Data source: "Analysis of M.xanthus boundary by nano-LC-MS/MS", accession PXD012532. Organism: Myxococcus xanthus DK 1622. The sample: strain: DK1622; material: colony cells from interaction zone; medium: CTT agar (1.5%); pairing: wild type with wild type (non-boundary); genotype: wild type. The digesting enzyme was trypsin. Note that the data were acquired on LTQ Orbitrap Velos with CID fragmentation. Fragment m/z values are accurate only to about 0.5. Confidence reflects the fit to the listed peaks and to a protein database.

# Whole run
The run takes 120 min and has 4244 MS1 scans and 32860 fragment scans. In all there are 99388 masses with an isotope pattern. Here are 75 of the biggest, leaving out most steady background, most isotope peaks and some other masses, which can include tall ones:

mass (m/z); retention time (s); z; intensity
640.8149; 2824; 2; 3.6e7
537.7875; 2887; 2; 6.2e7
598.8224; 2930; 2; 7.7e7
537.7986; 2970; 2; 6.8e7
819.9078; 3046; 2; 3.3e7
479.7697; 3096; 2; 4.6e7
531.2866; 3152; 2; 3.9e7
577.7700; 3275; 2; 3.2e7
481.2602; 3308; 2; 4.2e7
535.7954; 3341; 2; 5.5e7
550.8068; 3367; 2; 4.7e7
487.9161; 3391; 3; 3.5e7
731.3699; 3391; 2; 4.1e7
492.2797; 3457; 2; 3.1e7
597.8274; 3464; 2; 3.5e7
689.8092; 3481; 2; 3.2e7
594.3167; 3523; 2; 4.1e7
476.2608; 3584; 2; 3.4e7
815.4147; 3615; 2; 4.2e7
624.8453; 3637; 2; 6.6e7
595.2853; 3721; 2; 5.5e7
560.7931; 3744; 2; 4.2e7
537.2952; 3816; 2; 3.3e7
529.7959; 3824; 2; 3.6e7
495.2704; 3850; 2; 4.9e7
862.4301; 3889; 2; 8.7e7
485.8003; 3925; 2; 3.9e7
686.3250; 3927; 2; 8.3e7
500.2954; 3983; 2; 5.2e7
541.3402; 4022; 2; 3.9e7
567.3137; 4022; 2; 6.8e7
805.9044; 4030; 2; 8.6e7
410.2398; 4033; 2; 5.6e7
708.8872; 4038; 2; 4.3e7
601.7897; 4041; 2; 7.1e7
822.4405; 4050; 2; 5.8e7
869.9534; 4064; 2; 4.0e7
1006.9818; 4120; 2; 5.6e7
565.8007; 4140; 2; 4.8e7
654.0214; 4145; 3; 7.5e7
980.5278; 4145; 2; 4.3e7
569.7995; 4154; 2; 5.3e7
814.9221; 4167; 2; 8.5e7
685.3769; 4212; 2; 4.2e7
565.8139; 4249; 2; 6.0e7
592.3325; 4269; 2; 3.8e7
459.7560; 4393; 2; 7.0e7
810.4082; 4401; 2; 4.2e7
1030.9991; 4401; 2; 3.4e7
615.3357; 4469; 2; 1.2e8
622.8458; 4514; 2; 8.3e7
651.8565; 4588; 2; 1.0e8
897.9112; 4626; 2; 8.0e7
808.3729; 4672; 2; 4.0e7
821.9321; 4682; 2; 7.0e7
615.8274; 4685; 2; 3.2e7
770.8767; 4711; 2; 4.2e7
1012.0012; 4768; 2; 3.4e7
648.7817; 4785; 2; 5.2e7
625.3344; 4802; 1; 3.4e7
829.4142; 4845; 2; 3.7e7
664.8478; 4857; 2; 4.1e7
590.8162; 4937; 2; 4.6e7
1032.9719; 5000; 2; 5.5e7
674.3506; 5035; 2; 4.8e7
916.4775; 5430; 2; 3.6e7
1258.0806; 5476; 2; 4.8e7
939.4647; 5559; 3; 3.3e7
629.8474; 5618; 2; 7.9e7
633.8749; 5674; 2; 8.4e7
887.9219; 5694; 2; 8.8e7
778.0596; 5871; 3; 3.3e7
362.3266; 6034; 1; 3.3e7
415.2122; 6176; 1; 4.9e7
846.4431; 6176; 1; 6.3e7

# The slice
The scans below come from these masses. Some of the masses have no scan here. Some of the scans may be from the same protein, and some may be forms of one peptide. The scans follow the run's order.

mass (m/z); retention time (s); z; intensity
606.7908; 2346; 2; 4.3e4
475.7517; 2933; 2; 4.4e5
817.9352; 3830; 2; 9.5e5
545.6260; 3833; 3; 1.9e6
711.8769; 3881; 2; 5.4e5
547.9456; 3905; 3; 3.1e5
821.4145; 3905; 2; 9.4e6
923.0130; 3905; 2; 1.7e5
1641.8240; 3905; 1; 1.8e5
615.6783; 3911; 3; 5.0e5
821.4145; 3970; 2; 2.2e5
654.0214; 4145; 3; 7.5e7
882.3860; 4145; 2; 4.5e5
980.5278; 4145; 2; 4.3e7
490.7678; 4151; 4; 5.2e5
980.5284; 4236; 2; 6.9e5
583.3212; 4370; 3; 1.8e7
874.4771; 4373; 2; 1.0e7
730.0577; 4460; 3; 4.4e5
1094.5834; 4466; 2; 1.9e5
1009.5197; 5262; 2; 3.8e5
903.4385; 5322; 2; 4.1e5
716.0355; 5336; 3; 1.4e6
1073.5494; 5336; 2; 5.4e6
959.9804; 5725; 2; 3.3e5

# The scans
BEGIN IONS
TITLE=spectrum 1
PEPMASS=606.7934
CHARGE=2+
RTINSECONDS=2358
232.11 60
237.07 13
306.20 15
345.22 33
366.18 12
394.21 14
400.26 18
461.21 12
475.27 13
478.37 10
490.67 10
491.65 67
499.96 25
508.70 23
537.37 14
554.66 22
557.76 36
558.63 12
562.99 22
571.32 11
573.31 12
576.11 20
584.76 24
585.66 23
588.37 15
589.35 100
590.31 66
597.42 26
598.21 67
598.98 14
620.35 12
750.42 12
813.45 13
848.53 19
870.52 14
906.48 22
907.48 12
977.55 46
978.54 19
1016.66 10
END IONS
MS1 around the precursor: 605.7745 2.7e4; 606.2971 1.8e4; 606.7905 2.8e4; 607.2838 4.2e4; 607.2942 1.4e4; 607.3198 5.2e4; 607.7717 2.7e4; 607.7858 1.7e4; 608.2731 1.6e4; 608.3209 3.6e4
Annotation:
b4 or y4: 400.26
y9(2+): 499.96
y5: 537.37
p-H2O(2+): 598.21
y7 or b7: 813.45
y8 or b8: 870.52
Sequence: VDQGFEHGPAR
Confidence: high
Other contenders: -

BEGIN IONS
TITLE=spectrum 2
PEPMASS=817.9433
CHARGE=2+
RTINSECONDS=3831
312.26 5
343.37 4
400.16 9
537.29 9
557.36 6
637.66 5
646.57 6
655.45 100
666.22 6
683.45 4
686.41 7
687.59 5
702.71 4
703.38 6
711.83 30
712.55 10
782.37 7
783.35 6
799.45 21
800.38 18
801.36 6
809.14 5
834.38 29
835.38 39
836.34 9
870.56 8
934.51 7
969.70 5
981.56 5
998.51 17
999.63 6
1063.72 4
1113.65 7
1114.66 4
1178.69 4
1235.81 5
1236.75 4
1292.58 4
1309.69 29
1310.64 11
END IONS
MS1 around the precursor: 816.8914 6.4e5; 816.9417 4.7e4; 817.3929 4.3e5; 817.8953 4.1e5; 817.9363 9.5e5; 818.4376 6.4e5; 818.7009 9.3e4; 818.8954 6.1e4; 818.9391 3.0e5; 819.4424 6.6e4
Annotation:
y3: 343.37
y4: 400.16
y5: 537.29
y10(2+): 557.36
y12(2+): 655.45
y6: 666.22
y13(2+): 711.83
p-H2O(2+): 809.14
y8: 870.56
b9: 969.70
y9-NH3: 981.56
y9: 998.51
y9 iso1: 999.63
y10: 1113.65
y10 iso1: 1114.66
b11: 1235.81
b11 iso1: 1236.75
y12: 1309.69
y12 iso1: 1310.64
Sequence: VILPVDQGFEHGPAR
Confidence: high
Other contenders: -

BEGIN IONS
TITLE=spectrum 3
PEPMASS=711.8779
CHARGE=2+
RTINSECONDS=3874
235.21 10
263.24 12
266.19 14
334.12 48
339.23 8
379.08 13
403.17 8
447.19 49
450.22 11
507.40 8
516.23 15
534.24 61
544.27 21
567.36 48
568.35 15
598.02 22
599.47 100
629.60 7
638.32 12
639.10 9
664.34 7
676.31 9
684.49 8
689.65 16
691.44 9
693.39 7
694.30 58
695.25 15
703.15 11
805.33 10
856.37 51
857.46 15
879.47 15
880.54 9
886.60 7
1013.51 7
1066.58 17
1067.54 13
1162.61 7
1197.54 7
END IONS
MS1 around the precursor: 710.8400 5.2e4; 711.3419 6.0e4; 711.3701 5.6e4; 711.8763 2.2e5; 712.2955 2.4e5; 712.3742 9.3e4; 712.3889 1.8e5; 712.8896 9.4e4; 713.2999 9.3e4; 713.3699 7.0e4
Annotation:
b3-H2O: 339.23
y4: 447.19
y5: 544.27
b5: 567.36
b5 iso1: 568.35
y12(2+): 598.02
b13(2+): 638.32
b6: 664.34
y7-H2O: 684.49
a7: 693.39
p-H2O(2+): 703.15
y9: 856.37
y9 iso1: 857.46
b9: 879.47
b9 iso1: 880.54
y11: 1066.58
y11 iso1: 1067.54
b12: 1162.61
Sequence: DIKPIPGGTPADLE
Confidence: high
Other contenders: -

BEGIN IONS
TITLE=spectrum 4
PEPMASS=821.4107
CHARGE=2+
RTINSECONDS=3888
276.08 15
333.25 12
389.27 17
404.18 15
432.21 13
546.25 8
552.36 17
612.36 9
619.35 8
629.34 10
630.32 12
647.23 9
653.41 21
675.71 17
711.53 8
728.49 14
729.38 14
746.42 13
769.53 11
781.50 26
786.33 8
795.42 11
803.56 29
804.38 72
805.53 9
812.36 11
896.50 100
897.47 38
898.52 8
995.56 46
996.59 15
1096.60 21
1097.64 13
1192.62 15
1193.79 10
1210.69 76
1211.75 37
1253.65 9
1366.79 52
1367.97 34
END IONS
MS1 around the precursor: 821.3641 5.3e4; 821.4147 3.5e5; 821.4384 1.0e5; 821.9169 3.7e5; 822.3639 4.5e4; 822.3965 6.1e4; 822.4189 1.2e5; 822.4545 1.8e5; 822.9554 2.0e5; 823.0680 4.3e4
Annotation:
b2: 276.08
b3: 333.25
y3: 389.27
a4: 404.18
b4: 432.21
b5: 546.25
y4: 552.36
a6: 619.35
b6-H2O: 629.34
b6-NH3: 630.32
b6: 647.23
y5: 653.41
b7-H2O: 728.49
b7-NH3: 729.38
b7: 746.42
y6: 781.50
p-H2O(2+): 812.36
y7: 896.50
y7 iso1: 897.47
y8: 995.56
y8 iso1: 996.59
y9: 1096.60
y9 iso1: 1097.64
y10-H2O: 1192.62
y10-H2O iso1: 1193.79
y10: 1210.69
y10 iso1: 1211.75
b11: 1253.65
y12: 1366.79
y12 iso1: 1367.97
Sequence: FQGVNTVDQTYTLR
Confidence: high
Other contenders: -

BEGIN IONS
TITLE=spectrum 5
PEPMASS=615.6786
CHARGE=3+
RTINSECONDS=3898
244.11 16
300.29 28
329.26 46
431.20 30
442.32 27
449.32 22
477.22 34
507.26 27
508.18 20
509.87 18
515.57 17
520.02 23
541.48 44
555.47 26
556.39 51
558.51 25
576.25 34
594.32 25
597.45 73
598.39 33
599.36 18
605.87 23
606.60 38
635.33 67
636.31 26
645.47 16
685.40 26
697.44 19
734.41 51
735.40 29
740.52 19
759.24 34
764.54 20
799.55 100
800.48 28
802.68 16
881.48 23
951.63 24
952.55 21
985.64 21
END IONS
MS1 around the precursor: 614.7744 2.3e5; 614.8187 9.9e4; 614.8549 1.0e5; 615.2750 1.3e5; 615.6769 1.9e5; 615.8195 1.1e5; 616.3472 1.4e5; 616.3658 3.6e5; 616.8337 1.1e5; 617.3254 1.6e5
Annotation:
y3: 329.26
b9(2+): 431.20
y4: 442.32
b11-H2O(2+): 515.57
y10(2+): 541.48
y5: 556.39
b6: 606.60
b7-H2O or b13(2+): 645.47
y6: 685.40
y14(2+): 697.44
b15(2+): 759.24
b8: 764.54
y16(2+): 802.68
Sequence: IKPIPGGTPADLENLPGR
Confidence: high
Other contenders: -

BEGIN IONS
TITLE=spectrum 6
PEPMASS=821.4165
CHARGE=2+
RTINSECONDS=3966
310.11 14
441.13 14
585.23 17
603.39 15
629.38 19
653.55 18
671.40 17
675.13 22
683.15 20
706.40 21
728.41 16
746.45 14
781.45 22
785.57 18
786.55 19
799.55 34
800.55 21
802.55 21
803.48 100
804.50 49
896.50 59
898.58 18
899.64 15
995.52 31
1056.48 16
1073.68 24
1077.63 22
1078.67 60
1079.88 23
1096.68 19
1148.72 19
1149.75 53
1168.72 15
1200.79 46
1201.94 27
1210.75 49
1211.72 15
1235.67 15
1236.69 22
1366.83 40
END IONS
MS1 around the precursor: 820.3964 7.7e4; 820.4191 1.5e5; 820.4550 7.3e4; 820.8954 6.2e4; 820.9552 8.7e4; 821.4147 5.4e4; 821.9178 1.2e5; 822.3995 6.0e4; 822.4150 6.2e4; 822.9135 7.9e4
The same precursor as scan 4. The peaks in common include scan 4's b7, y5, y6, y7, y8, y9, y10 and y12.
Annotation:
b6-H2O: 629.38
y5: 653.55
y12-H2O(2+): 675.13
b7-H2O: 728.41
b7: 746.45
y6: 781.45
y7: 896.50
y8: 995.52
b10-NH3: 1073.68
y9: 1096.68
y10: 1210.75
y10 iso1: 1211.72
b11-H2O: 1235.67
b11-NH3: 1236.69
y12: 1366.83
Sequence: FQGVNTVDQTYTLR
Confidence: high
Other contenders: -

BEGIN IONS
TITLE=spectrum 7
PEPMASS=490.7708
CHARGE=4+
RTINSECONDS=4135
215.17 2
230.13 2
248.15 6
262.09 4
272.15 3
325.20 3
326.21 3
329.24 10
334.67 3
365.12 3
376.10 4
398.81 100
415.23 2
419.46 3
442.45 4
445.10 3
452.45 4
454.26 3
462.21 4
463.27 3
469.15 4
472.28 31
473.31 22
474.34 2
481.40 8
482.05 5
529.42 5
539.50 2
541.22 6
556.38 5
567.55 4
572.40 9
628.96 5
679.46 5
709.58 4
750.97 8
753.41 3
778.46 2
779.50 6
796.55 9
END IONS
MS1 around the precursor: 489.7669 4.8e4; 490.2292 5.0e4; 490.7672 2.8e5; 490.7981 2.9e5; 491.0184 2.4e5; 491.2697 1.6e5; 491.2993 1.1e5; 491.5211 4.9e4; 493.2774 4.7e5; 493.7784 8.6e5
Relative to scan 5, the neutral mass is about 115.04 Da heavier. The peaks in common include scan 5's y3, y4 and y5.
Annotation:
y3: 329.24
y4: 442.45
b4: 454.26
y5: 556.38
b5: 567.55
b8: 778.46
Sequence: DIKPIPGGTPADLENLPGR
Confidence: fairly high
Other contenders: -

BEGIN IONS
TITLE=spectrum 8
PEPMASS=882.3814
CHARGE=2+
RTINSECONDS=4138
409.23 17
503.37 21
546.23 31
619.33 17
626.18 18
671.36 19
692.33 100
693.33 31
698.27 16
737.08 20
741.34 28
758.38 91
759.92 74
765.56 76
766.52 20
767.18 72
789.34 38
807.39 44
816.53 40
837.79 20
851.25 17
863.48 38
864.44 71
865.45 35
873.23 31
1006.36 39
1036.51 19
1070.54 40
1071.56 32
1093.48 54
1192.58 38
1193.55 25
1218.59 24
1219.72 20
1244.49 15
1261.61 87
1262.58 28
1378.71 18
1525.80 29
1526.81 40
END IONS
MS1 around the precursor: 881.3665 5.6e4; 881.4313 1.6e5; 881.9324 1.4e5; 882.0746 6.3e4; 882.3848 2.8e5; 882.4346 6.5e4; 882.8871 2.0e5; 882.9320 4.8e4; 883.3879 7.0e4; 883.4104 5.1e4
Annotation:
b5: 503.37
y4: 546.23
b7: 671.36
y13(2+): 737.08
y6-NH3: 741.34
y6: 758.38
b14(2+): 759.92
y14(2+): 765.56
b15(2+): 816.53
b10: 1006.36
y8: 1036.51
y9: 1093.48
b12: 1218.59
b12 iso1: 1219.72
y11-NH3: 1244.49
y11: 1261.61
y11 iso1: 1262.58
Sequence: SFGPNPAGYDPDYHIN
Confidence: high
Other contenders: -

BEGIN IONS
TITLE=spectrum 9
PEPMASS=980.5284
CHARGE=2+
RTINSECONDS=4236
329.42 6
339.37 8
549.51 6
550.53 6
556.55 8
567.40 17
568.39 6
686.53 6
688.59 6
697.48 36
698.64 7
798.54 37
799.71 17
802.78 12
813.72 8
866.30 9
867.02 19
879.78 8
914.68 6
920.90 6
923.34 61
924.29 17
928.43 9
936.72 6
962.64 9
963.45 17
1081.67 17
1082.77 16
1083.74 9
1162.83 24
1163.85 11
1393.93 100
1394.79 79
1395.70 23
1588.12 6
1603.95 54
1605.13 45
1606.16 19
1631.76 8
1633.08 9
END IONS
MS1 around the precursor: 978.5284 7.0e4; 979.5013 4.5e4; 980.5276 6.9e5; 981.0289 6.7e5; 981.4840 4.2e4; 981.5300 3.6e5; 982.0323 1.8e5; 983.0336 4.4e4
Relative to scan 5, the neutral mass is about 115.03 Da heavier. Shared peaks include that scan's y5, y14(2+) and y16(2+). Shifted by that mass: that scan's b8 to 879.78 (b9 here).
Annotation:
b3-H2O: 339.37
b5-H2O: 549.51
b5-NH3: 550.53
y5: 556.55
b5: 567.40
b5 iso1: 568.39
y14-H2O(2+): 688.59
y14(2+): 697.48
y7: 798.54
y7 iso1: 799.71
y16(2+): 802.78
b9: 879.78
y18(2+): 923.34
y10: 1081.67
b12: 1162.83
b12 iso1: 1163.85
y14: 1393.93
y14 iso1: 1394.79
y16: 1603.95
y16 iso1: 1605.13
b16: 1631.76
Sequence: DIKPIPGGTPADLENLPGR
Confidence: fairly high
Other contenders: -

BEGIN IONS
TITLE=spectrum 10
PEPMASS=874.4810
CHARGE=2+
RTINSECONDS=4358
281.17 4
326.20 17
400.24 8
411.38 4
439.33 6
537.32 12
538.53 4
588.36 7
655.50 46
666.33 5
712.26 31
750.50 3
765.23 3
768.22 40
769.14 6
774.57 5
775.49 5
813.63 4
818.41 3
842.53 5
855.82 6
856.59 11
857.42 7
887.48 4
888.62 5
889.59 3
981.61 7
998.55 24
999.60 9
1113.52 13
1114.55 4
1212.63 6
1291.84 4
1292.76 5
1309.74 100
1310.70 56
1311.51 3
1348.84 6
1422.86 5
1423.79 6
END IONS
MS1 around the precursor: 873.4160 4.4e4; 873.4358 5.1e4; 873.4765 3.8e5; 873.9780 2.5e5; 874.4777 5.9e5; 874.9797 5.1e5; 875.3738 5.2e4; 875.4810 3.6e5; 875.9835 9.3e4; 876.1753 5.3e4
Against scan 2, the neutral mass is about 113.08 Da heavier. Shared peaks include scan 2's y4, y5, y6, y9, y10, y12, y12(2+) and y13(2+). Moved by the same mass: that scan's b11 to 1348.84 (b12 here).
Annotation:
b3 or y3-NH3: 326.20
y4: 400.24
a4: 411.38
b4: 439.33
y5: 537.32
y12(2+): 655.50
y6: 666.33
y13(2+): 712.26
b7: 750.50
y14(2+): 768.22
y7: 813.63
y9-NH3: 981.61
y9: 998.55
y9 iso1: 999.60
y10: 1113.52
y10 iso1: 1114.55
y11: 1212.63
y12-NH3: 1292.76
y12: 1309.74
y12 iso1: 1310.70
b12: 1348.84
y13: 1422.86
Sequence: LVILPVDQGFEHGPAR
Confidence: high
Other contenders: -

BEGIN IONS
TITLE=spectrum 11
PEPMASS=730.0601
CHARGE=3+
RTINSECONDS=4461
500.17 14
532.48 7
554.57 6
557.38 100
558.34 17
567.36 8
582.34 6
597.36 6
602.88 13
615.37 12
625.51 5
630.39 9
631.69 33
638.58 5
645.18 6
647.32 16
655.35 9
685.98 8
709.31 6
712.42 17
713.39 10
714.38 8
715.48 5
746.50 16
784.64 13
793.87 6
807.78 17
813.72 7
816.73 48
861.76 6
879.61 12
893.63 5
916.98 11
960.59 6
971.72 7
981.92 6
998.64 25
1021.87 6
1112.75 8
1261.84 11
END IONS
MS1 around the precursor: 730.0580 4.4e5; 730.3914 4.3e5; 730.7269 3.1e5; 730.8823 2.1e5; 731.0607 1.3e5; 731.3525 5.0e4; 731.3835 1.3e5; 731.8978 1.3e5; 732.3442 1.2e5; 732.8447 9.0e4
Against scan 7, this peptide measures about 228.10 Da heavier. The peaks in common include scan 7's b5. Shifted by that mass: scan 7's y3 to 557.38 (y5 here), y5 to 784.64 (y7 here).
Annotation:
y5: 557.38
y5 iso1: 558.34
b5: 567.36
b13(2+): 638.58
b6-NH3 or y12-NH3(2+): 647.32
y12(2+): 655.35
y7: 784.64
b16-H2O(2+): 807.78
b16(2+): 816.73
b9: 879.61
b18(2+): 893.63
y18(2+): 916.98
Sequence: DIKPIPGGTPADLENLPGRVE
Confidence: fairly high
Other contenders: -

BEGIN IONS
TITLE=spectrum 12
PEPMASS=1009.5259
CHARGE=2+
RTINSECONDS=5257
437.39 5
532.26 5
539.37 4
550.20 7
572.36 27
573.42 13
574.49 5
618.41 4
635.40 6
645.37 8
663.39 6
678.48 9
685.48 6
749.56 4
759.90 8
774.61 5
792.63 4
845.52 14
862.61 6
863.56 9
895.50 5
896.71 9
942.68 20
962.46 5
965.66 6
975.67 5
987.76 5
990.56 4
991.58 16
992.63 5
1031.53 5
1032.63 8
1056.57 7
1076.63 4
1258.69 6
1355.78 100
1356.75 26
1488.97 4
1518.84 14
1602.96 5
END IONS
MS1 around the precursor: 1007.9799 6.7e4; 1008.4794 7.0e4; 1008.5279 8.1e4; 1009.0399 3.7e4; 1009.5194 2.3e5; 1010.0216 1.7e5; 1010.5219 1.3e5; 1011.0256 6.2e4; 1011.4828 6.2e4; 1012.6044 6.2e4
Annotation:
a5: 635.40
b5-H2O: 645.37
b5: 663.39
y13(2+): 678.48
y14(2+): 759.90
y8: 845.52
y16(2+): 896.71
y9: 942.68
b8: 962.46
y10: 1056.57
b9: 1076.63
y12: 1258.69
y13: 1355.78
y13 iso1: 1356.75
y14: 1518.84
Sequence: ILSWYPSDNPGTLTNLAR
Confidence: fairly high
Other contenders: -

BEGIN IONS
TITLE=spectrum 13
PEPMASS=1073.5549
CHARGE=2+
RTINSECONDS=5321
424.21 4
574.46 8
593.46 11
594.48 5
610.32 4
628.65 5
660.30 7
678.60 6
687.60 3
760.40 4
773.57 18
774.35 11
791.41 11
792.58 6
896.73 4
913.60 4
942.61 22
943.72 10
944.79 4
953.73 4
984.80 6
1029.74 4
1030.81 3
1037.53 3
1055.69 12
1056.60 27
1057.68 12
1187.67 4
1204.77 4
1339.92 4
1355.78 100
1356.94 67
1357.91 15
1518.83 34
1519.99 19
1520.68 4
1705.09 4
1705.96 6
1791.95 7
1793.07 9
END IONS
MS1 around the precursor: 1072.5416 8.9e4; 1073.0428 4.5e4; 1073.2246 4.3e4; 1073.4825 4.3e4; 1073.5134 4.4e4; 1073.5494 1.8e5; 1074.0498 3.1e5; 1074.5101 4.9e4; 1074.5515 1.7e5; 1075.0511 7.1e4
Compared with scan 12, this peptide measures about 128.06 Da heavier. Recurring here: that scan's y9, y10, y13, y13(2+), y14 and y16(2+). Moved by the same mass: scan 12's b5 to 791.41 (b6 here), b9 to 1204.77 (b10 here).
Annotation:
b4-H2O: 424.21
y5: 574.46
b5-H2O: 610.32
y13(2+): 678.60
y6: 687.60
b6-H2O: 773.57
b6: 791.41
b6 iso1: 792.58
y16(2+): 896.73
y9: 942.61
y9 iso1: 943.72
y10: 1056.60
y10 iso1: 1057.68
b10-NH3: 1187.67
b10: 1204.77
y13: 1355.78
y13 iso1: 1356.94
y14: 1518.83
y14 iso1: 1519.99
y16: 1791.95
Sequence: QILSWYPSDNPGTLTNLAR
Confidence: fairly high
Other contenders: -

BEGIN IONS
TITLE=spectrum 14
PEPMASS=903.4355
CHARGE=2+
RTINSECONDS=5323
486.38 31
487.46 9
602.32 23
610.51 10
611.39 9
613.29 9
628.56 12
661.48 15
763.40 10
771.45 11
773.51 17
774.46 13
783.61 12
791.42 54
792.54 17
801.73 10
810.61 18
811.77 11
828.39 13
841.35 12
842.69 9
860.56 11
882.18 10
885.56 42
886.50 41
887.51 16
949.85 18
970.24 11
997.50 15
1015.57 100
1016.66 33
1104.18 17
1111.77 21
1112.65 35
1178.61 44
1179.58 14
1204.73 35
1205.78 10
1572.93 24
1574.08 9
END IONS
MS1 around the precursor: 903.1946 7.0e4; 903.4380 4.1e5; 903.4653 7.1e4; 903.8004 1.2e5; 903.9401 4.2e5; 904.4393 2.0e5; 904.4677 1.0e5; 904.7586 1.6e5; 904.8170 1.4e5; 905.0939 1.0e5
Compared with scan 13, this peptide measures about 340.24 Da lighter. Shared peaks include that scan's b6 and b10. Moved by the same mass: scan 13's y9 to 602.32 (y6 here), y13 to 1015.57 (y10 here), y14 to 1178.61 (y11 here).
Annotation:
y6: 602.32
b5-H2O: 610.51
b5: 628.56
a6: 763.40
b6-H2O: 773.51
b6: 791.42
b6 iso1: 792.54
a7: 860.56
y10-H2O: 997.50
y10: 1015.57
y10 iso1: 1016.66
y11: 1178.61
y11 iso1: 1179.58
b10: 1204.73
b10 iso1: 1205.78
b14: 1572.93
b14 iso1: 1574.08
Sequence: QILSWYPSDNPGTLTN
Confidence: fairly high
Other contenders: -

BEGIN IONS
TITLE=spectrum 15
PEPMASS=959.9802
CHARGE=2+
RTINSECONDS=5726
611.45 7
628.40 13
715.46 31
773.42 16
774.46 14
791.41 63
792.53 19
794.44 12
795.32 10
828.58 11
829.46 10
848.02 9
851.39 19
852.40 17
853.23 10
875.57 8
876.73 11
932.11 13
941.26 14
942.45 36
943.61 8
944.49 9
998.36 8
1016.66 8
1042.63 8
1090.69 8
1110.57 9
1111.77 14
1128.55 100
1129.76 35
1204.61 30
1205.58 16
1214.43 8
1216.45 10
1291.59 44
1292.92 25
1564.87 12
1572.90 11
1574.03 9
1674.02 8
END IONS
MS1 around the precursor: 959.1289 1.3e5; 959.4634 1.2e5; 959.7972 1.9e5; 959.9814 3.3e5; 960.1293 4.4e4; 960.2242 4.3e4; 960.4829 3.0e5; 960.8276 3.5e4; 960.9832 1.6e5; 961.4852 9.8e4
Against scan 14, the neutral mass is about 113.09 Da heavier. Recurring here: that scan's b5, b6, b10 and b14. Moved by the same mass: scan 14's y6 to 715.46 (y7 here), y10 to 1128.55 (y11 here), y11 to 1291.59 (y12 here).
Annotation:
b5-NH3: 611.45
b5: 628.40
y7: 715.46
b6-H2O: 773.42
b6: 791.41
b6 iso1: 792.53
y8: 829.46
y9: 944.49
b9: 1090.69
y11-H2O: 1110.57
y11: 1128.55
b10: 1204.61
b10 iso1: 1205.58
y12: 1291.59
y14: 1564.87
b14: 1572.90
b14 iso1: 1574.03
Sequence: QILSWYPSDNPGTLTNL
Confidence: high
Other contenders: -

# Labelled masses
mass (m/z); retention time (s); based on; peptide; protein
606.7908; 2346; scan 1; VDQGFEHGPAR; fructose-bisphosphate aldolase (Q1D5Z8)
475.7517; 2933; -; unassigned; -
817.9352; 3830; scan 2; VILPVDQGFEHGPAR; fructose-bisphosphate aldolase (Q1D5Z8)
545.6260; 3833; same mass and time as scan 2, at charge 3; VILPVDQGFEHGPAR; fructose-bisphosphate aldolase (Q1D5Z8)
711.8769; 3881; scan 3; DIKPIPGGTPADLE; oar
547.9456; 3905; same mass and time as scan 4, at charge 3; FQGVNTVDQTYTLR; oar
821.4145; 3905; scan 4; FQGVNTVDQTYTLR; oar
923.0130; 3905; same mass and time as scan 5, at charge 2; IKPIPGGTPADLENLPGR; oar
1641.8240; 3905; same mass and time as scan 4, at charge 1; FQGVNTVDQTYTLR; oar
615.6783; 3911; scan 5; IKPIPGGTPADLENLPGR; oar
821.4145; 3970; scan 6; FQGVNTVDQTYTLR; oar
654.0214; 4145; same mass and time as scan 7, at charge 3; DIKPIPGGTPADLENLPGR; oar
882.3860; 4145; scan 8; SFGPNPAGYDPDYHIN; fructose-bisphosphate aldolase (Q1D5Z8)
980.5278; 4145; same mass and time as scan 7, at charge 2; DIKPIPGGTPADLENLPGR; oar
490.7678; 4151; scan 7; DIKPIPGGTPADLENLPGR; oar
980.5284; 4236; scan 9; DIKPIPGGTPADLENLPGR; oar
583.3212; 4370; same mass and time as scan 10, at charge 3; LVILPVDQGFEHGPAR; fructose-bisphosphate aldolase (Q1D5Z8)
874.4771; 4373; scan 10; LVILPVDQGFEHGPAR; fructose-bisphosphate aldolase (Q1D5Z8)
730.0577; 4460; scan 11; DIKPIPGGTPADLENLPGRVE; oar
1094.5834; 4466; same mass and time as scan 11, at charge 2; DIKPIPGGTPADLENLPGRVE; oar
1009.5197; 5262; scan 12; ILSWYPSDNPGTLTNLAR; fructose-bisphosphate aldolase (Q1D5Z8)
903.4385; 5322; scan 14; QILSWYPSDNPGTLTN; fructose-bisphosphate aldolase (Q1D5Z8)
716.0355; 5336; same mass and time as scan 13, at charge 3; QILSWYPSDNPGTLTNLAR; fructose-bisphosphate aldolase (Q1D5Z8)
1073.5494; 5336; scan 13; QILSWYPSDNPGTLTNLAR; fructose-bisphosphate aldolase (Q1D5Z8)
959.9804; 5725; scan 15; QILSWYPSDNPGTLTNL; fructose-bisphosphate aldolase (Q1D5Z8)

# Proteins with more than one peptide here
- Scans 1, 2, 8, 10, 12, 13, 14 and 15: 8 peptides of fructose-bisphosphate aldolase (MXAN_3743, Q1D5Z8). These scans cover residues 26-44 and 57-88 of its 324 residues.
- Scans 3, 4, 5, 6, 7, 9 and 11: 5 peptides of TonB-dependent transporter Oar (oar, P38370). These scans cover residues 985-1019 of its 1061 residues.